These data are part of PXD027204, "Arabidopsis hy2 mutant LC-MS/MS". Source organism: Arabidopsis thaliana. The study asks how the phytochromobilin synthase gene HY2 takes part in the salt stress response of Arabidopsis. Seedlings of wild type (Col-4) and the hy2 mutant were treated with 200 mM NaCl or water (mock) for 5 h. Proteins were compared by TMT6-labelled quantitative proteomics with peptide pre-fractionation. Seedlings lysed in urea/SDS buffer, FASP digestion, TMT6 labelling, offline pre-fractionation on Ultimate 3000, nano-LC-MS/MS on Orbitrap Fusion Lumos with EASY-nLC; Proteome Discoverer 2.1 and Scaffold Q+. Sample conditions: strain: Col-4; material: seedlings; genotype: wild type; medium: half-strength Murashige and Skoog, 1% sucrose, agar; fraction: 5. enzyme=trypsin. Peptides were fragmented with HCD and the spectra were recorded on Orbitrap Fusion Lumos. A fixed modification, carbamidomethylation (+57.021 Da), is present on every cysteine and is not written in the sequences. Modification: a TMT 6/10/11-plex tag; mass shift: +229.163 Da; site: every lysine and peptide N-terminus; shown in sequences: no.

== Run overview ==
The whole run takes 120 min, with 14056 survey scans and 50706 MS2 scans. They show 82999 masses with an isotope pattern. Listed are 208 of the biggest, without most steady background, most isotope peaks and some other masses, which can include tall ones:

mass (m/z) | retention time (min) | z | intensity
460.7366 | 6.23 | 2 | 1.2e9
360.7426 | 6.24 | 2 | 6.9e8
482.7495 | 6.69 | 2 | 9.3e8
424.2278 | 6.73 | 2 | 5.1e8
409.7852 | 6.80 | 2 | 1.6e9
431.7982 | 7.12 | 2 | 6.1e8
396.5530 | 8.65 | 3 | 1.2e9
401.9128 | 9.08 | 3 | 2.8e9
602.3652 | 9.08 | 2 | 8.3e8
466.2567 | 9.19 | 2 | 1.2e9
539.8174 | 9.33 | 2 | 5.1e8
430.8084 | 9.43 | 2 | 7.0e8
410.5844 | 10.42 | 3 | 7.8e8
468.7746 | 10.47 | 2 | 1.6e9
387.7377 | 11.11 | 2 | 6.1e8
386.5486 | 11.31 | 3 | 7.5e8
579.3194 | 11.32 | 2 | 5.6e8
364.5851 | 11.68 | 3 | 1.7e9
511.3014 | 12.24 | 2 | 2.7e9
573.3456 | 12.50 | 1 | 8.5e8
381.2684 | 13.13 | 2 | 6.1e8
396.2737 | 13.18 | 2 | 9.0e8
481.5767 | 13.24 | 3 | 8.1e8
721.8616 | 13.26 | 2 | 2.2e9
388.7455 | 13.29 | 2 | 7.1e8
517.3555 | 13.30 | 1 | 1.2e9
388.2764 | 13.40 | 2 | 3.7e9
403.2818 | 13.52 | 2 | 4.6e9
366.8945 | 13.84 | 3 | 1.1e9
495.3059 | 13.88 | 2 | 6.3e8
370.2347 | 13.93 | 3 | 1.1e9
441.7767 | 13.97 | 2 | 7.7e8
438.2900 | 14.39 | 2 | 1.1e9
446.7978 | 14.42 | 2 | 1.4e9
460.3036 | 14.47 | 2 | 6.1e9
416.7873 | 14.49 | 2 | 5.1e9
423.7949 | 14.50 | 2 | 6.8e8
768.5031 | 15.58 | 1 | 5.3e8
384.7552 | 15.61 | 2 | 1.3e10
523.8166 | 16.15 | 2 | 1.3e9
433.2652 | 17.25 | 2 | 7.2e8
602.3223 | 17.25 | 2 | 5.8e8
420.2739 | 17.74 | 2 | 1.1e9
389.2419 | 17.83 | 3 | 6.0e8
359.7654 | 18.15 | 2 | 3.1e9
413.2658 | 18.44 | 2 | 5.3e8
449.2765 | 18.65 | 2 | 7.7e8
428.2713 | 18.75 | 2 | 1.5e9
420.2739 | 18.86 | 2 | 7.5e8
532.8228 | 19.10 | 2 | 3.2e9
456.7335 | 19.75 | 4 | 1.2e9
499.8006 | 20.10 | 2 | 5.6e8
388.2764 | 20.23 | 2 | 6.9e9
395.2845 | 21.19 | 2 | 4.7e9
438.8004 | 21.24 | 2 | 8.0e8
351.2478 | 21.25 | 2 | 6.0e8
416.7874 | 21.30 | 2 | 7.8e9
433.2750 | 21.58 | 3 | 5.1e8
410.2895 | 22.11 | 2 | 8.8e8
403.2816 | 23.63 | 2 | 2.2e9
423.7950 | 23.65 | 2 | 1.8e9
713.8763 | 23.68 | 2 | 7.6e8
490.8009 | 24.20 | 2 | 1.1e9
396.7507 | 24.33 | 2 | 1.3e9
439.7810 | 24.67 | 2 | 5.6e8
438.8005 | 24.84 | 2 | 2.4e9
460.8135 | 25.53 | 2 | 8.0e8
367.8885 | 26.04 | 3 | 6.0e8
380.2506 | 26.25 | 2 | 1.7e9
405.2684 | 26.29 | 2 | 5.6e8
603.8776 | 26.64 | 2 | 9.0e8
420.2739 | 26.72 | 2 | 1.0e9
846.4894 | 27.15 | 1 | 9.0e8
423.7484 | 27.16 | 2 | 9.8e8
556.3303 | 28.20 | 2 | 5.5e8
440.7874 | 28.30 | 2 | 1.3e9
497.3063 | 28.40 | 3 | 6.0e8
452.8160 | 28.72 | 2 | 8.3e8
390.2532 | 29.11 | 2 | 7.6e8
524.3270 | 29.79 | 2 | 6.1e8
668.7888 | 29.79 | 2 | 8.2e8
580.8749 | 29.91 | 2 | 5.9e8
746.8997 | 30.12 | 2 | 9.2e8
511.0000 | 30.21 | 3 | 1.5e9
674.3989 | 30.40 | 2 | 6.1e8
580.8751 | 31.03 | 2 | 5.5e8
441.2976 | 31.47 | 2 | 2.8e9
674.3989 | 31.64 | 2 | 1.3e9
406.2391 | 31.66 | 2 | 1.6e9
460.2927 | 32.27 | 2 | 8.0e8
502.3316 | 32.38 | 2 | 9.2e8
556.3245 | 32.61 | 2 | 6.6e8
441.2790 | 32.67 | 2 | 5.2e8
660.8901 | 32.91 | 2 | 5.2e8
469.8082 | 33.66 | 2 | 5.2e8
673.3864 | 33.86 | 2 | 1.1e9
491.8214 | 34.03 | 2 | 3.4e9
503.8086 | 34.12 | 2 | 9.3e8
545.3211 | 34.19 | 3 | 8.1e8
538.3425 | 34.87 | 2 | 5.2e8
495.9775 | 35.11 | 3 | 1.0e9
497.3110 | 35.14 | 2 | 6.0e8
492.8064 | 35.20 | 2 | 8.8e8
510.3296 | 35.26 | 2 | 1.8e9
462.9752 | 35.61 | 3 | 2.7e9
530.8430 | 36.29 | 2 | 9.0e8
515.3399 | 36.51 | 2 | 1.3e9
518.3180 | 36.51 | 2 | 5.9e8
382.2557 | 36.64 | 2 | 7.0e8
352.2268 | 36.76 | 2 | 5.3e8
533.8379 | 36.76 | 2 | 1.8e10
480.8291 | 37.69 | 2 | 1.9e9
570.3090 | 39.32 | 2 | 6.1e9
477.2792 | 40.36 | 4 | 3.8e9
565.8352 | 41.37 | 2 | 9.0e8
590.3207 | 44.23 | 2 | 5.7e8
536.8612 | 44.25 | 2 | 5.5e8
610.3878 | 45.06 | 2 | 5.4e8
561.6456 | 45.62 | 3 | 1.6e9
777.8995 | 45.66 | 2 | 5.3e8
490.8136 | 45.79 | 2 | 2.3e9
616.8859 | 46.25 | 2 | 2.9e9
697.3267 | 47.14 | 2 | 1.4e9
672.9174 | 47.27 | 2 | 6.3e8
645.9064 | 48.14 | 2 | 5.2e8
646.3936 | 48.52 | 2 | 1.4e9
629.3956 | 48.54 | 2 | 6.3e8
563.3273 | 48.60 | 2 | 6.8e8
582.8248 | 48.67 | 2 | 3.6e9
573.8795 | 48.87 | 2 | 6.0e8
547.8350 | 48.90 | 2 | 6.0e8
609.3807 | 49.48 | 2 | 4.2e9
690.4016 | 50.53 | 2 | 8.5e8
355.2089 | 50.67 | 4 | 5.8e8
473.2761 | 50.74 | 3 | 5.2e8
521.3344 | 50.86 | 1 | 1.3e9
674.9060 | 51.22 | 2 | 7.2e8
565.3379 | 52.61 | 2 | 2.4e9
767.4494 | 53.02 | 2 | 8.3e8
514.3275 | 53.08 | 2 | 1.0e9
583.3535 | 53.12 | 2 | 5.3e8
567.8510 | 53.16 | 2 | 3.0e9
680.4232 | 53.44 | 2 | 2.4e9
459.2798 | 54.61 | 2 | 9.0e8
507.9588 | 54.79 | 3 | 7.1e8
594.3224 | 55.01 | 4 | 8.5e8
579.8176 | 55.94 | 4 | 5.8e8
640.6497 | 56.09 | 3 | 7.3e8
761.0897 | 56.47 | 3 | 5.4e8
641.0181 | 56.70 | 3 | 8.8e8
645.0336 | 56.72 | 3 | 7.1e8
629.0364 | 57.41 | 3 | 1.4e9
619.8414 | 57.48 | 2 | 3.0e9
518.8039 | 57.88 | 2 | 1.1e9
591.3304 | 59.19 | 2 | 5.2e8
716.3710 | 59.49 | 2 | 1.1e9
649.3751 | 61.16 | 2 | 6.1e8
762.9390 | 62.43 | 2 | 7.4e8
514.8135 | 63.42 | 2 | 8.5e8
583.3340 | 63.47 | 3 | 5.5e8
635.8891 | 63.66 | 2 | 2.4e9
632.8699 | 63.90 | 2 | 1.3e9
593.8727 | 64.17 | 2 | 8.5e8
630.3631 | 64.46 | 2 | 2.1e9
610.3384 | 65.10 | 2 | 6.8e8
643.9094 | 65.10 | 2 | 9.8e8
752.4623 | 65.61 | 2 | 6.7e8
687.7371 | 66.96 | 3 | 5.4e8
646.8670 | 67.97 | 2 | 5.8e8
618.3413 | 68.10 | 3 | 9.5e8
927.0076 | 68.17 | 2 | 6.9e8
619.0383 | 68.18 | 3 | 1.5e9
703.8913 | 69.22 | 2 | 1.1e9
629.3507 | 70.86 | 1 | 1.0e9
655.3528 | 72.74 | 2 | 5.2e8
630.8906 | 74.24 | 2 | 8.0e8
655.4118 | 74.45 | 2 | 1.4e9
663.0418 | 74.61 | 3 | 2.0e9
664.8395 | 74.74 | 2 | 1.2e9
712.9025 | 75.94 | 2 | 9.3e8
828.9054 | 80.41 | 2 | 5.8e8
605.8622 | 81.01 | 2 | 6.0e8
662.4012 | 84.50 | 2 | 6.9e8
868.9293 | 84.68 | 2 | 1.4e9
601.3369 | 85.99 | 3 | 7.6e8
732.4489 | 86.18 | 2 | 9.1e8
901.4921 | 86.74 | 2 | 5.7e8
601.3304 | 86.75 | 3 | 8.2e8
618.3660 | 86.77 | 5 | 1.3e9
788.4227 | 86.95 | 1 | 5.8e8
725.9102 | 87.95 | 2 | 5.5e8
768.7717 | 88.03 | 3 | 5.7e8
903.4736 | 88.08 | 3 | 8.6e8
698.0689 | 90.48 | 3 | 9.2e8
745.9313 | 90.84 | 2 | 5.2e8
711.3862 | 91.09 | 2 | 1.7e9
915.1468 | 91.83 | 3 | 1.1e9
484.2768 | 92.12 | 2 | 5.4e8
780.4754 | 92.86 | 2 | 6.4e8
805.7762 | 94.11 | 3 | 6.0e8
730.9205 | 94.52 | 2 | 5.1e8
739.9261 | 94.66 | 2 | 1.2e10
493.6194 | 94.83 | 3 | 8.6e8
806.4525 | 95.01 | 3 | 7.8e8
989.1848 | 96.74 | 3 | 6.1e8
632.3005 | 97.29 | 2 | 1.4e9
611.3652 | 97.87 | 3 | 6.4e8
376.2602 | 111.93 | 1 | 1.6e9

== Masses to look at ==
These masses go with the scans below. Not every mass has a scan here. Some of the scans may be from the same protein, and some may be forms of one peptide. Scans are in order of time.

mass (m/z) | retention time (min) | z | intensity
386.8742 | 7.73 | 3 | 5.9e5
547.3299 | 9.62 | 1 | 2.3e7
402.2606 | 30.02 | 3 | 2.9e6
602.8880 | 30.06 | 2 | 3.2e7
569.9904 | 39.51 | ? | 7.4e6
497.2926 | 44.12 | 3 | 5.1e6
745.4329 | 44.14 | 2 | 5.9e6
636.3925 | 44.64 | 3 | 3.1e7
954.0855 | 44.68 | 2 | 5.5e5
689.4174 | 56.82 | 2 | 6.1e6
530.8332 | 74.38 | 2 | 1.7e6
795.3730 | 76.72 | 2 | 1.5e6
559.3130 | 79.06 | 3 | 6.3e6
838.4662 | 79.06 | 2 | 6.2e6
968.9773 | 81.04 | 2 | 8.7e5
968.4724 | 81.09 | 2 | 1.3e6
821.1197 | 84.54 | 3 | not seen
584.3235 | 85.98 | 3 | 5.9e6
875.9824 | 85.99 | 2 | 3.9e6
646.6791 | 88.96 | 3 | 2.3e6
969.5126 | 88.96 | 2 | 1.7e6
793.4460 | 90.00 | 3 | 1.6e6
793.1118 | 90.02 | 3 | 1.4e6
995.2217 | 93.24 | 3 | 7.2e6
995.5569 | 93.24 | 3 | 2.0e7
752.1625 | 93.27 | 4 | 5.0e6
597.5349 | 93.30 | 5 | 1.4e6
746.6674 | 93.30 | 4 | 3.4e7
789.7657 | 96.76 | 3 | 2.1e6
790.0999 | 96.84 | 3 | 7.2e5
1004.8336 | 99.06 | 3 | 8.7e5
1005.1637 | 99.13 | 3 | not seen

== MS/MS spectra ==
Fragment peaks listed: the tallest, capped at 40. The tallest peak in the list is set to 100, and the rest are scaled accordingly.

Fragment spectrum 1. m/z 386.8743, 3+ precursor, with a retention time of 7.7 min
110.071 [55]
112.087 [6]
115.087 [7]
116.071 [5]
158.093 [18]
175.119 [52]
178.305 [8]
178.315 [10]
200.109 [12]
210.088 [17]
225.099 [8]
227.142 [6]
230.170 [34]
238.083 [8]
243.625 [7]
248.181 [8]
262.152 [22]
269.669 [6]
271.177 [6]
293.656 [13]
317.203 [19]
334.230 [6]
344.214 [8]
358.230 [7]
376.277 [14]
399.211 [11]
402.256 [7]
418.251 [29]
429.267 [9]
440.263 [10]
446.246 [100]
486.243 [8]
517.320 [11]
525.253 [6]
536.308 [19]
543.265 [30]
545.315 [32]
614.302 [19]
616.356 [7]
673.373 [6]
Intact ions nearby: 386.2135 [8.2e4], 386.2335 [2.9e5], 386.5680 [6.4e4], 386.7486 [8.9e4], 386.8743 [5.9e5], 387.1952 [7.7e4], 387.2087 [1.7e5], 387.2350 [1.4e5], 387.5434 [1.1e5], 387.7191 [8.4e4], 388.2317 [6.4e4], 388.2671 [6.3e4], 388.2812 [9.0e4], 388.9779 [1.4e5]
Fragment annotation: 175.12 = y1 +R | 262.15 = y2 +S | 399.21 = y3 +H | 200.11 = y3²⁺ | 486.24 = y4 +S | 243.63 = y4²⁺ | 543.27 = y5 +G | 614.30 = y6 +A | 317.20 = b1 +S | 446.25 = b2 +E | 545.32 = b3 +V | 616.36 = b4 +A | 673.37 = b5 +G | 158.09 = y1-NH3 | 525.25 = y5-H2O | 418.25 = a2 | 517.32 = a3 | 225.10 = int SH | 110.07 = H immonium | 112.09 = R-NH3 immonium | 230.17 = cleaved tag
Suggested sequence: SEVAGSHSR (prob. 99%)
Source protein: NAD(P)-binding Rossmann-fold superfamily protein (At5g15910, Q949S7)

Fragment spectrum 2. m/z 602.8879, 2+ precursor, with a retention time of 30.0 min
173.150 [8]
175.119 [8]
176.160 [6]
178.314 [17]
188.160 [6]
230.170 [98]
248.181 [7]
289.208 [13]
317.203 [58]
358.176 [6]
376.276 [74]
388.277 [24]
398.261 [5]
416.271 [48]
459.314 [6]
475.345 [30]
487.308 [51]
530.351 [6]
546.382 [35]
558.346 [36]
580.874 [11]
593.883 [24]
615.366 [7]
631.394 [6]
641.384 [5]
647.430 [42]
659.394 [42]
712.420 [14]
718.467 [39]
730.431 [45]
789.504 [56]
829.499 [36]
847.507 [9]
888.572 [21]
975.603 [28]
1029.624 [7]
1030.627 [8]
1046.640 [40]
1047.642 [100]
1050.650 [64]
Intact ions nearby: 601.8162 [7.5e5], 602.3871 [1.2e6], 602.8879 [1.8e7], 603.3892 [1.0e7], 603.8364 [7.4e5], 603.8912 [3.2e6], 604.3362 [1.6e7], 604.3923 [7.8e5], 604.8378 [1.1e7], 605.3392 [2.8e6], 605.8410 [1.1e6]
Fragment annotation: 376.28 = y1 +K | 475.35 = y2 +V | 546.38 = y3 +A | 647.43 = y4 +T | 718.47 = y5 +A | 789.50 = y6 +A | 888.57 = y7 +V | 317.20 = b1 +S | 416.27 = b2 +V | 487.31 = b3 +A | 558.35 = b4 +A | 659.39 = b5 +T | 730.43 = b6 +A | 829.50 = b7 +V | 398.26 = b2-H2O | 641.38 = b5-H2O | 712.42 = b6-H2O | 289.21 = a1 | 388.28 = a2 | 459.31 = a3 | 530.35 = a4 | 631.39 = a5 | 593.88 = prec-H2O²⁺ | 230.17 = cleaved tag
Suggested sequence: SVAATAVK (prob. 99%)
Source protein: NAD(P)-binding Rossmann-fold superfamily protein (At5g15910, Q949S7)

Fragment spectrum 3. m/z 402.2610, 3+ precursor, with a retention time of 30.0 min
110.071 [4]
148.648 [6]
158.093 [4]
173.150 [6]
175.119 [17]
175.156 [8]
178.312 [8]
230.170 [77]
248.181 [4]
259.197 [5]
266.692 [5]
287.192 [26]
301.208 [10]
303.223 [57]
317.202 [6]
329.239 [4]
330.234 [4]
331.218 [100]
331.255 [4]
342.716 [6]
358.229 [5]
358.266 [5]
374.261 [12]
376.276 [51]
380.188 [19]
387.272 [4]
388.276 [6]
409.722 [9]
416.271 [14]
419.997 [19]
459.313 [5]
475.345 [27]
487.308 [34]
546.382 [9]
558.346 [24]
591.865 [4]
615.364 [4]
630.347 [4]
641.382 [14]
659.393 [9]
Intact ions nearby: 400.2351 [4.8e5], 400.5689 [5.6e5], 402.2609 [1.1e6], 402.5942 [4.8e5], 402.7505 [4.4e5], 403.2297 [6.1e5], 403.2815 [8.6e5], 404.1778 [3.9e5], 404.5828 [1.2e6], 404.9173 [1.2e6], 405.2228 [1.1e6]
The same neutral mass as scan 2, at another charge and at about the same time. Recurring here: that scan's b1, b2, b3, b4, b5, y1, y2 and y3.
Fragment annotation: 376.28 = y1 +K | 475.35 = y2 +V | 546.38 = y3 +A | 317.20 = b1 +S | 416.27 = b2 +V | 487.31 = b3 +A | 558.35 = b4 +A | 659.39 = b5 +T | 358.27 = y1-H2O | 641.38 = b5-H2O | 388.28 = a2 | 459.31 = a3 | 230.17 = cleaved tag
Suggested sequence: SVAATAVK (prob. 99%)
Source protein: NAD(P)-binding Rossmann-fold superfamily protein (At5g15910, Q949S7)

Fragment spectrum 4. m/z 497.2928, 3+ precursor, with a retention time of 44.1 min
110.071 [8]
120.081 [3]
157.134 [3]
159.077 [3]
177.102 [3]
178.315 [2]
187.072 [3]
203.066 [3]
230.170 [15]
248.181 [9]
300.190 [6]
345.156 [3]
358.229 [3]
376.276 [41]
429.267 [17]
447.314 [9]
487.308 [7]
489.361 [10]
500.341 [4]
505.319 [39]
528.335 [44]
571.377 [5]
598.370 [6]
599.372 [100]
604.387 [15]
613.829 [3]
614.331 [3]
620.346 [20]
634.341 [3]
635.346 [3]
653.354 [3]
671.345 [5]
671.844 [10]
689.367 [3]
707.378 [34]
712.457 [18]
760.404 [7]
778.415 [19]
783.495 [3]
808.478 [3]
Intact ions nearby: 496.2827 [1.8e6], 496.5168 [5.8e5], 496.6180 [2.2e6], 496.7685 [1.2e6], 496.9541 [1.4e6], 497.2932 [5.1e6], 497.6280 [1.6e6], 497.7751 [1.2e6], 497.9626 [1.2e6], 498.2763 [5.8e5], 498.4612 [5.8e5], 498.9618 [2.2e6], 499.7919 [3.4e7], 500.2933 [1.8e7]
Fragment annotation: 376.28 = y1 +K | 505.32 = y2 +E | 620.35 = y3 +D | 707.38 = y4 +S | 778.42 = y5 +A | 358.23 = b2 +GA | 429.27 = b3 +A | 528.34 = b4 +V | 599.37 = b5 +A | 712.46 = b6 +I | 783.50 = b7 +A | 487.31 = y2-H2O | 689.37 = y4-H2O | 760.40 = y5-H2O | 500.34 = a4 | 571.38 = a5 | 159.08 = int AS | 203.07 = int SD | 230.17 = cleaved tag
Suggested sequence: GAAVAIASDEK (prob. 99%)
Source protein: Molybdate-anion transporter (At4g27720.1, I1VCA8)

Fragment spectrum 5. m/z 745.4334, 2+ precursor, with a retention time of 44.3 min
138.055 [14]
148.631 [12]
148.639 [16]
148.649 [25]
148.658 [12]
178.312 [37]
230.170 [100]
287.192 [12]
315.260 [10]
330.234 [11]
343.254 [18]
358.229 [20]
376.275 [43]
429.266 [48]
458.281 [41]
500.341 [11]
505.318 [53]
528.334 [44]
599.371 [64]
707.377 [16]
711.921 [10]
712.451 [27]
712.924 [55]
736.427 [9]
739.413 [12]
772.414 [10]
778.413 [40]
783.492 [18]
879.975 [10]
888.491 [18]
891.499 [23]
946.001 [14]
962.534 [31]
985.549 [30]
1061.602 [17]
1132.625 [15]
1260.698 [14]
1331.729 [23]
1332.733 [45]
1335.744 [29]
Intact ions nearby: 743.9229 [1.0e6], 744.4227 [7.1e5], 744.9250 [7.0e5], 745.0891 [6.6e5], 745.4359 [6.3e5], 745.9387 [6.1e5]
Same neutral mass as scan 4, in a different charge state and at about the same time. Shared peaks include that scan's b4, b5, b6, b7, y1, y2, y4 and y5.
Fragment annotation: 376.28 = y1 +K | 505.32 = y2 +E | 707.38 = y4 +SD | 778.41 = y5 +A | 891.50 = y6 +I | 962.53 = y7 +A | 1061.60 = y8 +V | 287.19 = b1 +G | 358.23 = b2 +A | 429.27 = b3 +A | 528.33 = b4 +V | 599.37 = b5 +A | 712.45 = b6 +I | 783.49 = b7 +A | 985.55 = b9 +SD | 330.23 = a2 | 500.34 = a4 | 736.43 = prec-H2O²⁺ | 230.17 = cleaved tag
Suggested sequence: GAAVAIASDEK (prob. 99%)
Source protein: Molybdate-anion transporter (At4g27720.1, I1VCA8)

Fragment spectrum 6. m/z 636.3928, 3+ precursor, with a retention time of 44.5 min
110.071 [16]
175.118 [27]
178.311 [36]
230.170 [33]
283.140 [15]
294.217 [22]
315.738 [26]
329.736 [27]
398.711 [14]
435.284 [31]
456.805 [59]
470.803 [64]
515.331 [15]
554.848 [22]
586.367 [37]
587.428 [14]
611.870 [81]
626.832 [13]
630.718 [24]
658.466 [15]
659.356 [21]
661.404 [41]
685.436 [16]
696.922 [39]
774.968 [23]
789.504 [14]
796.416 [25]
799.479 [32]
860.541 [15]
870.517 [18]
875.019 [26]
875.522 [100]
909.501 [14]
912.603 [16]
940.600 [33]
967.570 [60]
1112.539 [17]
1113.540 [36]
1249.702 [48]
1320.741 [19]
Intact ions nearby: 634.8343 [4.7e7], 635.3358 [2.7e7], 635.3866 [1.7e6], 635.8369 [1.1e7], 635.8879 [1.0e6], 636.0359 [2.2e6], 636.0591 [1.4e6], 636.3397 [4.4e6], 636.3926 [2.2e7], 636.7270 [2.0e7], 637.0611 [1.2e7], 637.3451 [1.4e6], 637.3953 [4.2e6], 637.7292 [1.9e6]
Fragment annotation: 175.12 = y1 +R | 515.33 = y5 | 586.37 = y6 +A | 685.44 = y7 +V | 799.48 = y8 +N | 870.52 = y9 +A | 967.57 = y10 +P | 1249.70 = y14 | 1320.74 = y15 +A | 587.43 = b1 +K | 294.22 = b1²⁺ | 658.47 = b2 +A | 329.74 = b2²⁺ | 435.28 = b5²⁺ +PGG | 940.60 = b6 +A | 470.80 = b6²⁺ | 554.85 = b8²⁺ +PA | 611.87 = b9²⁺ +N | 661.40 = b10²⁺ +V | 696.92 = b11²⁺ +A | 774.97 = b13²⁺ +VG | 912.60 = a6 | 630.72 = prec-NH3³⁺ | 283.14 = int PAN | 230.17 = cleaved tag
Suggested sequence: KAPGGAPANVAVGIAR (prob. 99%)
Source protein: Probable fructokinase-6, chloroplastic (At1g66430, Q9C524)
Looks chimeric with: LSGGDHIHAGTVVGK, charge 3, m/z 636.04; its peaks: 659.36 = b5 | 789.50 = y6 | 796.42 = b6 | 860.54 = y7 | 909.50 = b7

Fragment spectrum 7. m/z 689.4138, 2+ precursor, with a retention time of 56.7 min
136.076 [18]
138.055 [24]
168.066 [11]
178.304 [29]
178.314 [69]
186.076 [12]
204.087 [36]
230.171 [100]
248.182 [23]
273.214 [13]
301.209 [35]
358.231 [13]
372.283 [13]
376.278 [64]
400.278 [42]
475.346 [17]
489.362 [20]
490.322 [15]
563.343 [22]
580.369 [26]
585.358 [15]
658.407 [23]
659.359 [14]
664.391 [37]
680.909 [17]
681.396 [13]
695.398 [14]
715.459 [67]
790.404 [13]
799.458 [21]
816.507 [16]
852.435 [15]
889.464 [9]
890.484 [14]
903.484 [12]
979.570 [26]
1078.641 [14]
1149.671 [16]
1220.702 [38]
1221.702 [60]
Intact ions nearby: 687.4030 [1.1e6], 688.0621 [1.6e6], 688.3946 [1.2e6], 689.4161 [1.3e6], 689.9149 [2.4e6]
Fragment annotation: 376.28 = y1 +K | 475.35 = y2 +V | 659.36 = b4 | 790.40 = b5 +M | 903.48 = b6 +I | 680.91 = prec-NH3²⁺ | 230.17 = cleaved tag
Suggested sequence: SVNEMIVK (prob. 90%)
Source protein: hypothetical protein (AT9943_LOCUS11714, A0A7G2EK96)
Looks chimeric with: AVYTPELK, charge 2, m/z 689.92; its peaks: 400.28 = b2 | 489.36 = y2 | 563.34 = b3 | 664.39 = b4 | 715.46 = y4 | 816.51 = y5 | 890.48 = b6 | 979.57 = y6 | 1078.64 = y7

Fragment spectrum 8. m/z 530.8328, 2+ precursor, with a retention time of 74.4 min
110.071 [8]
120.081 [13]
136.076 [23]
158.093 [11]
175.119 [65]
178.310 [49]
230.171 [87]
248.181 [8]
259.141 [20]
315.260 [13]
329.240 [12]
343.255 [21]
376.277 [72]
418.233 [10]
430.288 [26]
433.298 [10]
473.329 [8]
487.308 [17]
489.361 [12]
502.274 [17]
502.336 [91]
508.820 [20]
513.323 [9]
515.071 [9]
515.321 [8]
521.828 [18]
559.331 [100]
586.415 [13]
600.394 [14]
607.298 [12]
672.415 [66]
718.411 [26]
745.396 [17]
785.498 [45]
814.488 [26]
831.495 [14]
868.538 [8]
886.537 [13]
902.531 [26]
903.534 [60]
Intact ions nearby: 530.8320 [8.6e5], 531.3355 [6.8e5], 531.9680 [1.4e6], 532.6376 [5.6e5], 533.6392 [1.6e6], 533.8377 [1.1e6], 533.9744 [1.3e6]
Fragment annotation: 175.12 = y1 +R | 502.34 = y4 +LLT | 718.41 = y6 +TD | 343.26 = b1 +L | 559.33 = b3 +TD | 672.42 = b4 +L | 785.50 = b5 +L | 158.09 = y1-NH3 | 259.14 = y2-NH3 | 868.54 = b6-H2O | 315.26 = a1 | 521.83 = prec-H2O²⁺ | 230.17 = cleaved tag
Suggested sequence: LTDLLTR (prob. 98%)
Source protein: Endo-1,4-beta-xylanase 3 (XYN3, F4JG10)

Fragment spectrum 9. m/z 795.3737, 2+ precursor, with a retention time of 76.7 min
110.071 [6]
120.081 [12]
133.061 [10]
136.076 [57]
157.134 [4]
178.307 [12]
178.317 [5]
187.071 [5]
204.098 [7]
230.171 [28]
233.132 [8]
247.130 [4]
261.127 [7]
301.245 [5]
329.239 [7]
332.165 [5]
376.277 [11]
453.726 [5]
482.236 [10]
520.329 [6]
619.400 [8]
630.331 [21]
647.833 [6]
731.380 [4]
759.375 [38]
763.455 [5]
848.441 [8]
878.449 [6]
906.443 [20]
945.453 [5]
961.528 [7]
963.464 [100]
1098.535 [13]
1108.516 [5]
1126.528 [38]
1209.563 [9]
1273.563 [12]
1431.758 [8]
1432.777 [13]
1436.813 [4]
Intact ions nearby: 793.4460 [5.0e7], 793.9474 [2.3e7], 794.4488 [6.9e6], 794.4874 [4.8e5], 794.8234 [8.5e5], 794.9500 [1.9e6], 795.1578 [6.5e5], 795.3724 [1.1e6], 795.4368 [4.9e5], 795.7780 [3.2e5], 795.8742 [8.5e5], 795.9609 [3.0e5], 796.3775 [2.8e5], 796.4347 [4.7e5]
Fragment annotation: 133.06 = y1 +N | 204.10 = y2 +A | 329.24 = b1 +V | 630.33 = b4 +GED | 759.38 = b5 +E | 906.44 = b6 +F | 963.46 = b7 +G | 1126.53 = b8 +Y | 1273.56 = b9 +M(ox) | 187.07 = y2-NH3 | 945.45 = b7-H2O | 1108.52 = b8-H2O | 1209.56 = b9-CH4SO | 301.25 = a1 | 731.38 = a5 | 878.45 = a6 | 1098.54 = a8 | 233.13 = int M(ox)L-CO | 261.13 = int M(ox)L | 332.17 = int M(ox)LA | 120.08 = F immonium | 136.08 = Y immonium | 230.17 = cleaved tag
Suggested sequence: VGEDEFGYM(ox)LAN (prob. 99%)
Source protein: Probable fructokinase-6, chloroplastic (At1g66430, Q9C524)

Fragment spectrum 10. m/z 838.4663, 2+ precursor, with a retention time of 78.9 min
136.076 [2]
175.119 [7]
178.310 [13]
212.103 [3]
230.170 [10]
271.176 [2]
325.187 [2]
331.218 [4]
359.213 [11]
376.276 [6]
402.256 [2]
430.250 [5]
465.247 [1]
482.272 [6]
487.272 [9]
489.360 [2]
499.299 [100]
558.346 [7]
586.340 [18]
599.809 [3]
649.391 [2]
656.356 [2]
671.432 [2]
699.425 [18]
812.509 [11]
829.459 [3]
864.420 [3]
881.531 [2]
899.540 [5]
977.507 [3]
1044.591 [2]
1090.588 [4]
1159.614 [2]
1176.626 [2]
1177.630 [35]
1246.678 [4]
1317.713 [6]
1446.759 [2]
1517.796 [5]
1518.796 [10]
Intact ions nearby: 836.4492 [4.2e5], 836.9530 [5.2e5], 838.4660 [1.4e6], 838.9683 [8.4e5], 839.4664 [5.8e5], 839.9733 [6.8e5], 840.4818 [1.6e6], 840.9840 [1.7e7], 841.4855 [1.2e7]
Fragment annotation: 175.12 = y1 +R | 499.30 = y4 +PNL | 864.42 = y7 +SYD | 977.51 = y8 +L | 1090.59 = y9 +I | 1246.68 = y11 +GV | 1317.71 = y12 +A | 359.21 = b1 +E | 430.25 = b2 +A | 487.27 = b3 +G | 586.34 = b4 +V | 699.43 = b5 +I | 812.51 = b6 +L | 899.54 = b7 +S | 1177.63 = b9 +YD | 271.18 = y2-NH3 | 482.27 = y4-NH3 | 881.53 = b7-H2O | 1044.59 = b8-H2O | 1159.61 = b9-H2O | 331.22 = a1 | 402.26 = a2 | 558.35 = a4 | 671.43 = a5 | 829.46 = prec-H2O²⁺ | 212.10 = int PN | 325.19 = int PNL | 136.08 = Y immonium | 230.17 = cleaved tag
Suggested sequence: EAGVILSYDPNLR (prob. 99%)
Source protein: Probable fructokinase-6, chloroplastic (At1g66430, Q9C524)

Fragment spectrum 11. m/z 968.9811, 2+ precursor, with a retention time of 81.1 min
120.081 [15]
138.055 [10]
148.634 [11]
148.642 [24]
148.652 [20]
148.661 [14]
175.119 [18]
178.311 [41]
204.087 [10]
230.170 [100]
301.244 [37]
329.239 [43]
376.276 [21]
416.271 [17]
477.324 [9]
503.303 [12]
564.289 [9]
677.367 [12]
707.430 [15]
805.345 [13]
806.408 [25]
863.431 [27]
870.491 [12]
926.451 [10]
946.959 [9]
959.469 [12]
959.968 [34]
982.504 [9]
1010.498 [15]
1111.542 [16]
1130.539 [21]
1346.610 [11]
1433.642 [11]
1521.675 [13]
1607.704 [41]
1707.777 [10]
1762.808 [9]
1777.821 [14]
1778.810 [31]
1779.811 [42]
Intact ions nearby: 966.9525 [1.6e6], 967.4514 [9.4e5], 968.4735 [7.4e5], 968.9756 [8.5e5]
Fragment annotation: 175.12 = y1 +R | 564.29 = y5 | 926.45 = y8 +TFN | 1130.54 = y10 +GF | 1346.61 = y12 +SE | 1433.64 = y13 +S | 1607.70 = y15 +SS | 329.24 = b1 +V | 416.27 = b2 +S | 503.30 = b3 +S | 677.37 = b5 +SS | 806.41 = b6 +E | 863.43 = b7 +G | 1010.50 = b8 +F | 1111.54 = b9 +T | 301.24 = a1 | 982.50 = a8 | 959.47 = prec-H2O²⁺ | 959.97 = prec-NH3²⁺ | 120.08 = F immonium | 230.17 = cleaved tag
Suggested sequence: VSSSSEGFTFNAFGNR isolated at M+1 (prob. 99%)
Source protein: Transmembrane protein (At4g13150, F4JS93)

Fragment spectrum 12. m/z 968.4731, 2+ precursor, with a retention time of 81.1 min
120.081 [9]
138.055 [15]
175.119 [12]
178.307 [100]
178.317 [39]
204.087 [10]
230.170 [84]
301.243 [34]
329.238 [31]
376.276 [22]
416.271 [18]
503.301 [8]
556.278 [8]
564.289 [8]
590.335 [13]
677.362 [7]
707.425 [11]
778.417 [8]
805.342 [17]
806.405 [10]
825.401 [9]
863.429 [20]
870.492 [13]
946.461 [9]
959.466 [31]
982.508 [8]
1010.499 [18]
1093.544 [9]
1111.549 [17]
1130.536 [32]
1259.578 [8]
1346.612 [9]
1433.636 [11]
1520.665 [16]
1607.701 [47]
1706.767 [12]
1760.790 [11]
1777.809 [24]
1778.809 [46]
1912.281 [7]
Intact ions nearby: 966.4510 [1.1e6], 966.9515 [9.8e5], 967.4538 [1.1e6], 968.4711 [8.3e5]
Fragment annotation: 175.12 = y1 +R | 564.29 = y5 | 825.40 = y7 +FN | 1130.54 = y10 +GFT | 1259.58 = y11 +E | 1346.61 = y12 +S | 1433.64 = y13 +S | 1520.67 = y14 +S | 1607.70 = y15 +S | 329.24 = b1 +V | 416.27 = b2 +S | 503.30 = b3 +S | 590.34 = b4 +S | 677.36 = b5 +S | 806.41 = b6 +E | 863.43 = b7 +G | 1010.50 = b8 +F | 1111.55 = b9 +T | 1093.54 = b9-H2O | 301.24 = a1 | 778.42 = a6 | 982.51 = a8 | 959.47 = prec-H2O²⁺ | 120.08 = F immonium | 230.17 = cleaved tag
Suggested sequence: VSSSSEGFTFNAFGNR (prob. 99%)
Source protein: Transmembrane protein (At4g13150, F4JS93)

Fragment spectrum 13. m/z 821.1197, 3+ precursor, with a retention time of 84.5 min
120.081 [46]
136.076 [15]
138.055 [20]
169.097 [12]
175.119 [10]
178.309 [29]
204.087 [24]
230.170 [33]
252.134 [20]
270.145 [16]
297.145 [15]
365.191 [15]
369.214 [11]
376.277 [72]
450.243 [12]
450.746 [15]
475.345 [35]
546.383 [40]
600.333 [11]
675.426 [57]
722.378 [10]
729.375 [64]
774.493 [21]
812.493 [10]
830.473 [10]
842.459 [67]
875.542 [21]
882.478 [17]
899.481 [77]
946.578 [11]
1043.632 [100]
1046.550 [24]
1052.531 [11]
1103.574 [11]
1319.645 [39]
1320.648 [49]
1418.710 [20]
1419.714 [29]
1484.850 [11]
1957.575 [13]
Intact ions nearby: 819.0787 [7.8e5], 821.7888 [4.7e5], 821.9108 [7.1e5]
Fragment annotation: 376.28 = y1 +K | 475.35 = y2 +V | 546.38 = y3 +A | 675.43 = y4 +E | 774.49 = y5 +V | 875.54 = y6 +T | 946.58 = y7 +A | 1043.63 = y8 +P | 600.33 = b4 | 729.38 = b5 +E | 842.46 = b6 +I | 899.48 = b7 +G | 1046.55 = b8 +F | 1103.57 = b9 +G | 1319.65 = b11 +SE | 1418.71 = b12 +V | 169.10 = int PA | 252.13 = int PAT-H2O | 270.15 = int PAT | 369.21 = int VPAT | 120.08 = F immonium | 230.17 = cleaved tag | 1320.65 = b11 13C | 1419.71 = b12 13C
Suggested sequence: AQGNEIGFGSEVPATVEAVK (prob. 99%)
Source protein: Cytochrome b-c1 complex subunit Rieske-1, mitochondrial (UCR1-1, Q94JS0)

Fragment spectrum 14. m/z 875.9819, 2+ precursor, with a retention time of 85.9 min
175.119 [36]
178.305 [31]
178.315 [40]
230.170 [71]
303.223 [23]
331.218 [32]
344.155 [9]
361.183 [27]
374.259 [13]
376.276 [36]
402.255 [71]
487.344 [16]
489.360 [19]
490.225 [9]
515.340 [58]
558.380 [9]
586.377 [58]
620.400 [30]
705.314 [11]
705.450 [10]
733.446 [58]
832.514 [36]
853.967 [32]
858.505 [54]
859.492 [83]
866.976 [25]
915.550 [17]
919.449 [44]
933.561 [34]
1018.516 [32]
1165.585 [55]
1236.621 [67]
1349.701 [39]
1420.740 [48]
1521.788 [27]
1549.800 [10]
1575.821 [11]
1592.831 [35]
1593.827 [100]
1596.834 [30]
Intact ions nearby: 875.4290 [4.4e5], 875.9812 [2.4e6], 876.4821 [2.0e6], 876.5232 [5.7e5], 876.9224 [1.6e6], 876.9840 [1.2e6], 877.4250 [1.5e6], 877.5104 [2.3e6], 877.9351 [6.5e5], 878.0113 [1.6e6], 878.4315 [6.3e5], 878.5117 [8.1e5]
Fragment annotation: 175.12 = y1 +R | 361.18 = y3 +GE | 490.23 = y4 +E | 705.31 = y6 +TN | 919.45 = y8 +TL | 1018.52 = y9 +V | 1165.59 = y10 +F | 1236.62 = y11 +A | 1349.70 = y12 +L | 1420.74 = y13 +A | 331.22 = b1 +T | 402.26 = b2 +A | 515.34 = b3 +L | 586.38 = b4 +A | 733.45 = b5 +F | 832.51 = b6 +V | 933.56 = b7 +T | 344.16 = y3-NH3 | 915.55 = b7-H2O | 303.22 = a1 | 374.26 = a2 | 487.34 = a3 | 558.38 = a4 | 705.45 = a5 | 866.98 = prec-H2O²⁺ | 230.17 = cleaved tag
Suggested sequence: TALAFVTLTNEGER (prob. 99%)
Source protein: Probable fructokinase-6, chloroplastic (At1g66430, Q9C524)

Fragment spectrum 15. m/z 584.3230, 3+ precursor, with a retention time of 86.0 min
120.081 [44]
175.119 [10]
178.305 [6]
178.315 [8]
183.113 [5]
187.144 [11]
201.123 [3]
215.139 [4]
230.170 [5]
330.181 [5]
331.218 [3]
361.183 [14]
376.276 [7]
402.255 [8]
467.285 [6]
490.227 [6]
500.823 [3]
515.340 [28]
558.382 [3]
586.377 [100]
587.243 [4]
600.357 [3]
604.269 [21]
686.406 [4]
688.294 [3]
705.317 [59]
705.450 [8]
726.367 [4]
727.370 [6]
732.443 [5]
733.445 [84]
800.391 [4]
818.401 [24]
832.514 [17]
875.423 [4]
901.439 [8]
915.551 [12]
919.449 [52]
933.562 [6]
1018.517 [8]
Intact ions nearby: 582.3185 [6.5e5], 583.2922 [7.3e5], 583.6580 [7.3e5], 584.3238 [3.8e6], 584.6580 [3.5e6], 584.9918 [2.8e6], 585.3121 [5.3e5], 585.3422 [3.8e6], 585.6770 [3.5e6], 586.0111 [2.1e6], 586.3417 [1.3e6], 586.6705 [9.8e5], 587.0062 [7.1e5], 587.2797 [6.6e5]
The same neutral mass as scan 14, at another charge and at about the same time. Shared peaks include scan 14's b6, b7, y1, y3, y4, y6, y8 and y9.
Fragment annotation: 175.12 = y1 +R | 361.18 = y3 +GE | 490.23 = y4 +E | 604.27 = y5 +N | 705.32 = y6 +T | 818.40 = y7 +L | 919.45 = y8 +T | 1018.52 = y9 +V | 331.22 = b1 +T | 402.26 = b2 +A | 515.34 = b3 +L | 586.38 = b4 +A | 733.45 = b5 +F | 832.51 = b6 +V | 933.56 = b7 +T | 587.24 = y5-NH3 | 688.29 = y6-NH3 | 800.39 = y7-H2O | 901.44 = y8-H2O | 915.55 = b7-H2O | 558.38 = a4 | 705.45 = a5 | 183.11 = int VT-H2O | 187.14 = int TL-CO | 201.12 = int VT | 215.14 = int TL | 120.08 = F immonium | 230.17 = cleaved tag
Suggested sequence: TALAFVTLTNEGER (prob. 99%)
Source protein: Probable fructokinase-6, chloroplastic (At1g66430, Q9C524)

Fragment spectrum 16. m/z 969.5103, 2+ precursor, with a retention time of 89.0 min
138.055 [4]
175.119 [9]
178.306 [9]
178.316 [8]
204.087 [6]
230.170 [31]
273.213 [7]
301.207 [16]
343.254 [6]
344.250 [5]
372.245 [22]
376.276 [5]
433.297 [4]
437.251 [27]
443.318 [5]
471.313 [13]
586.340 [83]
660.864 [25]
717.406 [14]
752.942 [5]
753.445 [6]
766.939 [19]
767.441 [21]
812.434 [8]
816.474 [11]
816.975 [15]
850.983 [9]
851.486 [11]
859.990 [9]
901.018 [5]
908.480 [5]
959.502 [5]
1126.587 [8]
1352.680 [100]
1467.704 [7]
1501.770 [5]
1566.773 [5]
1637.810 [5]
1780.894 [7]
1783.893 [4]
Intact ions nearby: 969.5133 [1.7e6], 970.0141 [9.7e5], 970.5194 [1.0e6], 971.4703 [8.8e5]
Fragment annotation: 175.12 = y1 +R | 437.25 = y3 +VY | 908.48 = y8 | 1126.59 = y10 +FA | 1352.68 = y12 +PE | 1467.70 = y13 +D | 1566.77 = y14 +V | 1637.81 = y15 +A | 301.21 = b1 +A | 372.25 = b2 +A | 471.31 = b3 +V | 586.34 = b4 +D | 812.43 = b6 +PE | 959.50 = b7 +F | 1501.77 = b13 | 273.21 = a1 | 344.25 = a2 | 443.32 = a3 | 230.17 = cleaved tag
Suggested sequence: AAVDPEFASGVIDVYR (prob. 99%)
Source protein: NAD(P)-binding Rossmann-fold superfamily protein (At5g15910, Q949S7)

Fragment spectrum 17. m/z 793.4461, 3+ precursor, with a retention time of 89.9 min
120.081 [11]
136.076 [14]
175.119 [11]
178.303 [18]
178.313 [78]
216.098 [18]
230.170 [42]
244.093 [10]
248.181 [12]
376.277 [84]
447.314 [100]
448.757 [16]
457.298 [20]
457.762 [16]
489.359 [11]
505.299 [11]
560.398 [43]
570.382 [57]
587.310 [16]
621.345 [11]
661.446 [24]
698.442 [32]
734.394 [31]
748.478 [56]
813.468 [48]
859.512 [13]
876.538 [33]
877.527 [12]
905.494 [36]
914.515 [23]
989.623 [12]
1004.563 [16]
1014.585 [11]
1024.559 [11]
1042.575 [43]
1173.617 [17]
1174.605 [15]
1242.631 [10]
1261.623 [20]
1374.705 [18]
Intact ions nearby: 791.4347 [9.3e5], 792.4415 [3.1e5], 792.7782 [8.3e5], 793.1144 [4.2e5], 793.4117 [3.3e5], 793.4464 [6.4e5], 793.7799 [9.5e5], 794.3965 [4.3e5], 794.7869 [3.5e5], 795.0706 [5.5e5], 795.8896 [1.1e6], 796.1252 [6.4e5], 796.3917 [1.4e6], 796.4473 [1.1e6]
Fragment annotation: 376.28 = y1 +K | 447.31 = y2 +A | 560.40 = y3 +L | 661.45 = y4 +T | 748.48 = y5 +S | 876.54 = y6 +Q | 989.62 = y7 +L | 457.30 = b2 +NL | 570.38 = b3 +I | 698.44 = b4 +Q | 813.47 = b5 +D | 914.52 = b6 +T | 1042.58 = b7 +Q | 1173.62 = b8 +M | 859.51 = y6-NH3 | 1024.56 = b7-H2O | 1242.63 = b9-H2O | 1014.59 = a7 | 216.10 = int SQ | 244.09 = int QD | 230.17 = cleaved tag
Suggested sequence: NLIQDTQMSQLQSTLAK isolated at M+1 (prob. 99%)
Source protein: Nuclear pore complex protein NUP88 (NUP88, Q9FFK6)

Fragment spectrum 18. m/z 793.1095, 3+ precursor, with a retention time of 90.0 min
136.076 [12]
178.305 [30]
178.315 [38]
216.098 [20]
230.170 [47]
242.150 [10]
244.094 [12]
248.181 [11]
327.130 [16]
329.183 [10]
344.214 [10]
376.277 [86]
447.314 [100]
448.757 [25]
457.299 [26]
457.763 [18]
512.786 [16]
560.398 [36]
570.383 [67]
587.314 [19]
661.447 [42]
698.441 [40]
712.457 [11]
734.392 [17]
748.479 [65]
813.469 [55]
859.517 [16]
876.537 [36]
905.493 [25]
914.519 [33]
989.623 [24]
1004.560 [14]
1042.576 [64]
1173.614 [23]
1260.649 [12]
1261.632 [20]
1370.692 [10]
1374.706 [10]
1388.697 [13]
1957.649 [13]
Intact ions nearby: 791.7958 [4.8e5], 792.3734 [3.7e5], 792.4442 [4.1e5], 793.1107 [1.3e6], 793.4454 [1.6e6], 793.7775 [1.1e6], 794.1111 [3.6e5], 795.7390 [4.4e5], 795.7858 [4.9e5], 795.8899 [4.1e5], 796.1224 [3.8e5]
Fragment annotation: 376.28 = y1 +K | 447.31 = y2 +A | 560.40 = y3 +L | 661.45 = y4 +T | 748.48 = y5 +S | 876.54 = y6 +Q | 989.62 = y7 +L | 344.21 = b1 +N | 457.30 = b2 +L | 570.38 = b3 +I | 698.44 = b4 +Q | 813.47 = b5 +D | 914.52 = b6 +T | 1042.58 = b7 +Q | 1173.61 = b8 +M | 1260.65 = b9 +S | 1388.70 = b10 +Q | 859.52 = y6-NH3 | 1370.69 = b10-H2O | 216.10 = int SQ | 242.15 = int IQ | 244.09 = int QD | 329.18 = int SQL | 230.17 = cleaved tag
Suggested sequence: NLIQDTQMSQLQSTLAK (prob. 99%)
Source protein: Nuclear pore complex protein NUP88 (NUP88, Q9FFK6)

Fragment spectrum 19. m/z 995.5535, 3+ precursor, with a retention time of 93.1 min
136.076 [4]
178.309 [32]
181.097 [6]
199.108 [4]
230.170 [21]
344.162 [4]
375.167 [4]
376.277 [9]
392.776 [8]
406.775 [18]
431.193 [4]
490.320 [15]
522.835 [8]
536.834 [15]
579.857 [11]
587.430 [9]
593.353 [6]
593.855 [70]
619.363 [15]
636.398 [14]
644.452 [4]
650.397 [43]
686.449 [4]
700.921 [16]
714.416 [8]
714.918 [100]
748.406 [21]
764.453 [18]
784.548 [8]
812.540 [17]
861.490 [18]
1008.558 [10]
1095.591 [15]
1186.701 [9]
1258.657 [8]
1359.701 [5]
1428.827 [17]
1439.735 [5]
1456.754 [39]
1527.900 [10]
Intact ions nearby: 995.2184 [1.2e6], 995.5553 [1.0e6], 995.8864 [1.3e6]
Fragment annotation: 376.28 = y1 +K | 490.32 = y2 +N | 619.36 = y3 +E | 748.41 = y4 +E | 861.49 = y5 +L | 1008.56 = y6 +F | 1095.59 = y7 +S | 1258.66 = y8 +Y | 1359.70 = y9 +T | 1456.75 = y10 +P | 587.43 = b1 +K | 644.45 = b2 +G | 812.54 = b4 +PA | 406.78 = b4²⁺ | 536.83 = b6²⁺ +PY | 1186.70 = b7 +N | 593.86 = b7²⁺ | 650.40 = b8²⁺ +L | 1428.83 = b9 +E | 714.92 = b9²⁺ | 1527.90 = b10 +V | 764.45 = b10²⁺ | 1439.74 = y10-NH3 | 784.55 = a4 | 181.10 = int PT-H2O | 199.11 = int PT | 375.17 = int PYN | 136.08 = Y immonium | 230.17 = cleaved tag
Suggested sequence: KGPAPYNLEVPTYSFLEENK isolated at M+1 (prob. 99%)
Source protein: Cytochrome b-c1 complex subunit Rieske-1, mitochondrial (UCR1-1, Q94JS0) (or a close relative)

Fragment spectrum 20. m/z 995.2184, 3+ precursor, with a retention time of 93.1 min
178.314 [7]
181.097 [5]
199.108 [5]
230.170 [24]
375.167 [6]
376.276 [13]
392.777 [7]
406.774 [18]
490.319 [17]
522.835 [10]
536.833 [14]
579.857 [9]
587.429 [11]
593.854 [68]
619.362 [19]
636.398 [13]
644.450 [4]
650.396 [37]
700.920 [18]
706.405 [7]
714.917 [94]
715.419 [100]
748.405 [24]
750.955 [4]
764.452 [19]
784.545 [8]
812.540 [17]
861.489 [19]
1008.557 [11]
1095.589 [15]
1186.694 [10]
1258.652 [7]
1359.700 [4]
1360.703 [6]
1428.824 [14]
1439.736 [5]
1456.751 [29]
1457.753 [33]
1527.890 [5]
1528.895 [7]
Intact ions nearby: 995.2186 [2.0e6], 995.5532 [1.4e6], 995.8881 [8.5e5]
Fragment annotation: 376.28 = y1 +K | 490.32 = y2 +N | 619.36 = y3 +E | 748.41 = y4 +E | 861.49 = y5 +L | 1008.56 = y6 +F | 1095.59 = y7 +S | 1258.65 = y8 +Y | 1359.70 = y9 +T | 1456.75 = y10 +P | 587.43 = b1 +K | 644.45 = b2 +G | 812.54 = b4 +PA | 406.77 = b4²⁺ | 536.83 = b6²⁺ +PY | 1186.69 = b7 +N | 593.85 = b7²⁺ | 650.40 = b8²⁺ +L | 1428.82 = b9 +E | 714.92 = b9²⁺ | 1527.89 = b10 +V | 764.45 = b10²⁺ | 1439.74 = y10-NH3 | 706.41 = b9-NH3²⁺ | 784.55 = a4 | 181.10 = int PT-H2O | 199.11 = int PT | 375.17 = int PYN | 230.17 = cleaved tag | 715.42 = b9²⁺ 13C | 1360.70 = y9 13C | 1457.75 = y10 13C | 1528.90 = b10 13C
Suggested sequence: KGPAPYNLEVPTYSFLEENK (prob. 99%)
Source protein: Cytochrome b-c1 complex subunit Rieske-1, mitochondrial (UCR1-1, Q94JS0) (or a close relative)

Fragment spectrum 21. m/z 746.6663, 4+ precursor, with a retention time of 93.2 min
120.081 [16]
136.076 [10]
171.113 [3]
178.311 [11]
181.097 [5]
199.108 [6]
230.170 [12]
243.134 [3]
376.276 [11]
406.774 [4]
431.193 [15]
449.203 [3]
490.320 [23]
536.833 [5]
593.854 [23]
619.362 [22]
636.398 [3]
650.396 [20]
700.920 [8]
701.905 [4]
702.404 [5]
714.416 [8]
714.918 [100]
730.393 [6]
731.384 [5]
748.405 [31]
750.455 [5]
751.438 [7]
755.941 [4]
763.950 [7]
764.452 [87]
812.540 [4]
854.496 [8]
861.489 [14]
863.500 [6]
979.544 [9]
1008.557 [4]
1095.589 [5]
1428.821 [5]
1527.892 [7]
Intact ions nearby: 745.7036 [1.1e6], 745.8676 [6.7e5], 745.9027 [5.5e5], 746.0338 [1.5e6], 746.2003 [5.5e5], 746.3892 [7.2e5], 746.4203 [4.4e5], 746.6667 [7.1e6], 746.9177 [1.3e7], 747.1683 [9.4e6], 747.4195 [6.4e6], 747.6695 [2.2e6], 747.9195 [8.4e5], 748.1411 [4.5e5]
The same neutral mass as scan 20, at another charge and at about the same time. Recurring here: scan 20's b10²⁺, y1, y2, y3, y4, y5, y6 and y7.
Fragment annotation: 376.28 = y1 +K | 490.32 = y2 +N | 619.36 = y3 +E | 748.41 = y4 +E | 861.49 = y5 +L | 1008.56 = y6 +F | 1095.59 = y7 +S | 812.54 = b4 | 406.77 = b4²⁺ | 536.83 = b6²⁺ +PY | 593.85 = b7²⁺ +N | 650.40 = b8²⁺ +L | 1428.82 = b9 +E | 714.92 = b9²⁺ | 1527.89 = b10 +V | 764.45 = b10²⁺ | 863.50 = b12²⁺ +PT | 730.39 = y4-H2O | 731.38 = y4-NH3 | 755.94 = b10-NH3²⁺ | 854.50 = b12-H2O²⁺ | 979.54 = b14-H2O²⁺ | 171.11 = int PT-CO | 181.10 = int PT-H2O | 199.11 = int PT | 243.13 = int LE | 449.20 = int PTYS | 120.08 = F immonium | 136.08 = Y immonium | 230.17 = cleaved tag
Suggested sequence: KGPAPYNLEVPTYSFLEENK (prob. 99%)
Source protein: Cytochrome b-c1 complex subunit Rieske-1, mitochondrial (UCR1-1, Q94JS0) (or a close relative)

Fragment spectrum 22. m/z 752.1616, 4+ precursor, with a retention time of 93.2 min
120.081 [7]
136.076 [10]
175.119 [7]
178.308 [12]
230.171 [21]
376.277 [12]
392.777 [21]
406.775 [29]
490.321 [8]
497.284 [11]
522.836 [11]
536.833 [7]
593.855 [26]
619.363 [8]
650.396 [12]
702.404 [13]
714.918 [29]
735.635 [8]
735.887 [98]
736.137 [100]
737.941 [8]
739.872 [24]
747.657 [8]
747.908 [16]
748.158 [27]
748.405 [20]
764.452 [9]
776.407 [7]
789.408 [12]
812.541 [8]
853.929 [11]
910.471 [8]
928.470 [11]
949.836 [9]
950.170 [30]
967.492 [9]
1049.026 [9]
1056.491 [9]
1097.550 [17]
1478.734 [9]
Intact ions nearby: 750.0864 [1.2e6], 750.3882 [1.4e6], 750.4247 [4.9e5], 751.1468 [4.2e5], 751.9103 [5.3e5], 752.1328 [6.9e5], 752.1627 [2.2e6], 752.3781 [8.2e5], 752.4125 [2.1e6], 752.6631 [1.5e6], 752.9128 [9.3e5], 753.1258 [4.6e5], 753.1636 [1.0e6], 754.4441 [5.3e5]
Fragment annotation: -
Suggested sequence: no confident match

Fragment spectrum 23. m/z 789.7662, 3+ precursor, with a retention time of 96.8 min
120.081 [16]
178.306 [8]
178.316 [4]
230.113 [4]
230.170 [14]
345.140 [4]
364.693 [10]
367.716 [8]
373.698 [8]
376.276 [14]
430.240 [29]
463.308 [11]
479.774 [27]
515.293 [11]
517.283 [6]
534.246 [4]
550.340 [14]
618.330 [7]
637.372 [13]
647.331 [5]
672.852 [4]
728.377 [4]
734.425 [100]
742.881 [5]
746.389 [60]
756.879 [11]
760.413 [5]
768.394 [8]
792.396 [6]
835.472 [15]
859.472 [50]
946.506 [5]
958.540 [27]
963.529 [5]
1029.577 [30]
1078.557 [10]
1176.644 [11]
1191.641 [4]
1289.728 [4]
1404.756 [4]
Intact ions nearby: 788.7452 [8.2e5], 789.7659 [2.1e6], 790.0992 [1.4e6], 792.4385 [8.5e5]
Fragment annotation: 376.28 = y1 +K | 463.31 = y2 +S | 550.34 = y3 +S | 637.37 = y4 +S | 734.43 = y5 +P | 367.72 = y5²⁺ | 835.47 = y6 +T | 963.53 = y7 +Q | 1078.56 = y8 +D | 1191.64 = y9 +L | 517.28 = b3 +SEA | 618.33 = b4 +T | 746.39 = b5 +Q | 859.47 = b6 +I | 958.54 = b7 +V | 1029.58 = b8 +A | 1176.64 = b9 +F | 1289.73 = b10 +L | 1404.76 = b11 +D | 946.51 = y7-NH3 | 728.38 = b5-H2O | 230.11 = int TQ | 345.14 = int DQT | 120.08 = F immonium | 230.17 = cleaved tag
Suggested sequence: SEATQIVAFLDQTPSSSK (prob. 99%)
Source protein: G-patch domain-containing protein (At3g09850, A0A384L8K6)

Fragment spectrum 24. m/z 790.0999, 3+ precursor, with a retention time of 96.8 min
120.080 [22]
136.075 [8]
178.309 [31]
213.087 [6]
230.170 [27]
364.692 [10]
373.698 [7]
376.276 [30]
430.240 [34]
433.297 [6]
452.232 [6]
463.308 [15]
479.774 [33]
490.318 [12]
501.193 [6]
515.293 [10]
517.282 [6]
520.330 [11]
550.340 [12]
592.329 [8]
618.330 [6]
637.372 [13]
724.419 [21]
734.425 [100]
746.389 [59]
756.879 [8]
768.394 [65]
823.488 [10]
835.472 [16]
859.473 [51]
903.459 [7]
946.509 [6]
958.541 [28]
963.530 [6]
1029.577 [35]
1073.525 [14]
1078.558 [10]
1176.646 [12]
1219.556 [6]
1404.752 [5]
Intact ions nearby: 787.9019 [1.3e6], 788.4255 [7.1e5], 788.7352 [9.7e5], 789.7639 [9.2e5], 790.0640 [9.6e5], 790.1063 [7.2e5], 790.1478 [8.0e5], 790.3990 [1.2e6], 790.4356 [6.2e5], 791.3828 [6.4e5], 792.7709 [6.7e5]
Fragment annotation: 376.28 = y1 +K | 463.31 = y2 +S | 550.34 = y3 +S | 637.37 = y4 +S | 734.43 = y5 +P | 835.47 = y6 +T | 963.53 = y7 +Q | 1078.56 = y8 +D | 517.28 = b3 +SEA | 618.33 = b4 +T | 746.39 = b5 +Q | 859.47 = b6 +I | 958.54 = b7 +V | 1029.58 = b8 +A | 1176.65 = b9 +F | 1404.75 = b11 +LD | 946.51 = y7-NH3 | 120.08 = F immonium | 230.17 = cleaved tag
Suggested sequence: SEATQIVAFLDQTPSSSK isolated at M+1 (prob. 99%)
Source protein: G-patch domain-containing protein (At3g09850, A0A384L8K6)

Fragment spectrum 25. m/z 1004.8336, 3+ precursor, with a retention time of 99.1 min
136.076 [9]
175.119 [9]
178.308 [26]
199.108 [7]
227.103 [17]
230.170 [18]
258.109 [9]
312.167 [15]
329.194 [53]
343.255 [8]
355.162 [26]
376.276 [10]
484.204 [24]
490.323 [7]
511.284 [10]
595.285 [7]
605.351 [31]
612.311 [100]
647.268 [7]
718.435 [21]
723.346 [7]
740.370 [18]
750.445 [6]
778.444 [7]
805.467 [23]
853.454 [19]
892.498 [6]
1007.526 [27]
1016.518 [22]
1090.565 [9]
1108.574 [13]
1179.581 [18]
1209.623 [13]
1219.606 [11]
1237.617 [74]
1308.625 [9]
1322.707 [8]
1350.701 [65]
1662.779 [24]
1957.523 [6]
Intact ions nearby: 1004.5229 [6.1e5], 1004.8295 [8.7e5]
Fragment annotation: 175.12 = y1 +R | 329.19 = y3 +PG | 612.31 = y6 +PGE | 740.37 = y7 +Q | 853.45 = y8 +L | 1016.52 = y9 +Y | 1179.58 = y10 +Y | 1308.63 = y11 +E | 1662.78 = y14 +PEQ | 343.26 = b1 +L | 490.32 = b2 +F | 605.35 = b3 +D | 718.44 = b4 +L | 805.47 = b5 +S | 892.50 = b6 +S | 1007.53 = b7 +D | 1108.57 = b8 +T | 1237.62 = b9 +E | 1350.70 = b10 +L | 312.17 = y3-NH3 | 595.29 = y6-NH3 | 723.35 = y7-NH3 | 1090.57 = b8-H2O | 1219.61 = b9-H2O | 1209.62 = a9 | 1322.71 = a10 | 199.11 = int PE-CO | 227.10 = int PE | 258.11 = int EQ | 355.16 = int PEQ | 484.20 = int PEQE | 647.27 = int PEQEY | 136.08 = Y immonium | 230.17 = cleaved tag
Suggested sequence: LFDLSSDTELPEQEYYLQPGEPGR (prob. 99%)
Source protein: Nuclear pore complex protein NUP88 (NUP88, Q9FFK6)

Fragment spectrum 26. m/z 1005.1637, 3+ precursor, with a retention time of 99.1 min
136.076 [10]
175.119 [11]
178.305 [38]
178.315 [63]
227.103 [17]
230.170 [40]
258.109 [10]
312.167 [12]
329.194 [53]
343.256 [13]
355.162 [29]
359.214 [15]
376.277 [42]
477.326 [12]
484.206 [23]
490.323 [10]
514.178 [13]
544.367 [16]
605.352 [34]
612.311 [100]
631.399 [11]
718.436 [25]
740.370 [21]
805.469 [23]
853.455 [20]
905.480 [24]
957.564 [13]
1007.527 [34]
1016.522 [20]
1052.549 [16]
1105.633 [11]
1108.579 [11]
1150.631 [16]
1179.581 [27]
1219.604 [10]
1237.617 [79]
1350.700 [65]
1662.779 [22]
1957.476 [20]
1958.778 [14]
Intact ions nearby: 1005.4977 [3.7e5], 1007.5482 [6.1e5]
Fragment annotation: 175.12 = y1 +R | 329.19 = y3 +PG | 612.31 = y6 +PGE | 740.37 = y7 +Q | 853.46 = y8 +L | 1016.52 = y9 +Y | 1179.58 = y10 +Y | 1662.78 = y14 | 343.26 = b1 +L | 490.32 = b2 +F | 605.35 = b3 +D | 718.44 = b4 +L | 805.47 = b5 +S | 1007.53 = b7 +SD | 1108.58 = b8 +T | 1237.62 = b9 +E | 1350.70 = b10 +L | 312.17 = y3-NH3 | 1219.60 = b9-H2O | 227.10 = int PE | 258.11 = int EQ | 355.16 = int PEQ | 484.21 = int PEQE | 136.08 = Y immonium | 230.17 = cleaved tag
Suggested sequence: LFDLSSDTELPEQEYYLQPGEPGR isolated at M+1 (prob. 99%)
Source protein: Nuclear pore complex protein NUP88 (NUP88, Q9FFK6)

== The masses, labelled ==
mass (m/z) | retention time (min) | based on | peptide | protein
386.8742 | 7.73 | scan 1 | SEVAGSHSR | NAD(P)-binding Rossmann-fold superfamily protein (Q949S7)
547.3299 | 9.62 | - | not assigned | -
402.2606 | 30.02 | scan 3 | SVAATAVK | NAD(P)-binding Rossmann-fold superfamily protein (Q949S7)
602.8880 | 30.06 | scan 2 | SVAATAVK | NAD(P)-binding Rossmann-fold superfamily protein (Q949S7)
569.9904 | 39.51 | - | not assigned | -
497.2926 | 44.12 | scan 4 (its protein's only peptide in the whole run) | GAAVAIASDEK | Molybdate-anion transporter (I1VCA8) (rests on one peptide)
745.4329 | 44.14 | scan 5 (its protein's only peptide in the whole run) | GAAVAIASDEK | Molybdate-anion transporter (I1VCA8) (rests on one peptide)
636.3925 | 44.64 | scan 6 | KAPGGAPANVAVGIAR | At1g66430
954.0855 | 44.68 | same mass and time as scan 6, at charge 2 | KAPGGAPANVAVGIAR | At1g66430
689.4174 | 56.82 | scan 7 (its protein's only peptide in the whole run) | SVNEMIVK | hypothetical protein (A0A7G2EK96) (rests on one peptide)
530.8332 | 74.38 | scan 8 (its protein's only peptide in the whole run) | LTDLLTR | XYN3 (rests on one peptide)
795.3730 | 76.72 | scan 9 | VGEDEFGYM(ox)LAN | At1g66430
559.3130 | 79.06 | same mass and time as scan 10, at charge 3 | EAGVILSYDPNLR | At1g66430
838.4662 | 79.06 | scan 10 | EAGVILSYDPNLR | At1g66430
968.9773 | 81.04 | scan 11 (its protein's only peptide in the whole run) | VSSSSEGFTFNAFGNR isolated at M+1 | Transmembrane protein (F4JS93) (rests on one peptide)
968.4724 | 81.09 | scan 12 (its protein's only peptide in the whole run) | VSSSSEGFTFNAFGNR | Transmembrane protein (F4JS93) (rests on one peptide)
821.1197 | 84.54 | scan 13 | AQGNEIGFGSEVPATVEAVK | UCR1-1
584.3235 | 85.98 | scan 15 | TALAFVTLTNEGER | At1g66430
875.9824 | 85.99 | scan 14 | TALAFVTLTNEGER | At1g66430
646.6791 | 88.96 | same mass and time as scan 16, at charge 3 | AAVDPEFASGVIDVYR | NAD(P)-binding Rossmann-fold superfamily protein (Q949S7)
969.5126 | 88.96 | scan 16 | AAVDPEFASGVIDVYR | NAD(P)-binding Rossmann-fold superfamily protein (Q949S7)
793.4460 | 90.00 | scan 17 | NLIQDTQMSQLQSTLAK isolated at M+1 | NUP88
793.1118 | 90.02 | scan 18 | NLIQDTQMSQLQSTLAK | NUP88
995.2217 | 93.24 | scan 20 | KGPAPYNLEVPTYSFLEENK | UCR1-1 (or a close relative)
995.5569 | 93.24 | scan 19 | KGPAPYNLEVPTYSFLEENK isolated at M+1 | UCR1-1 (or a close relative)
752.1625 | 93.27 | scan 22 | not assigned | -
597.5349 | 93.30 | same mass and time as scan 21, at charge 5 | KGPAPYNLEVPTYSFLEENK | UCR1-1 (or a close relative)
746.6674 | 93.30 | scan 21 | KGPAPYNLEVPTYSFLEENK | UCR1-1 (or a close relative)
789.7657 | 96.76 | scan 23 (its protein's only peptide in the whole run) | SEATQIVAFLDQTPSSSK | G-patch domain-containing protein (A0A384L8K6) (rests on one peptide)
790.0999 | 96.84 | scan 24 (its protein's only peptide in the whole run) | SEATQIVAFLDQTPSSSK isolated at M+1 | G-patch domain-containing protein (A0A384L8K6) (rests on one peptide)
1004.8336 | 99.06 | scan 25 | LFDLSSDTELPEQEYYLQPGEPGR | NUP88
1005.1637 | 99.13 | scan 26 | LFDLSSDTELPEQEYYLQPGEPGR isolated at M+1 | NUP88

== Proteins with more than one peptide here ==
- Scans 1, 2, 3 and 16: 3 peptides of NAD(P)-binding Rossmann-fold superfamily protein (At5g15910, Q949S7). These scans cover residues 32-40 and 240-263 of its 269 residues.
- Scans 6, 9, 10, 14 and 15: 4 peptides of Probable fructokinase-6, chloroplastic (At1g66430, Q9C524). These scans cover residues 93-108, 119-130, 150-163 and 218-230 of its 384 residues.
- Scans 13, 19, 20 and 21: 2 peptides of Cytochrome b-c1 complex subunit Rieske-1, mitochondrial (UCR1-1, Q94JS0). These scans cover residues 66-85 and 249-268 of its 272 residues. 1 of the peptides could also come from a close relative.
- Scans 17, 18, 25 and 26: 2 peptides of Nuclear pore complex protein NUP88 (NUP88, Q9FFK6). These scans cover residues 189-212 and 767-783 of its 810 residues.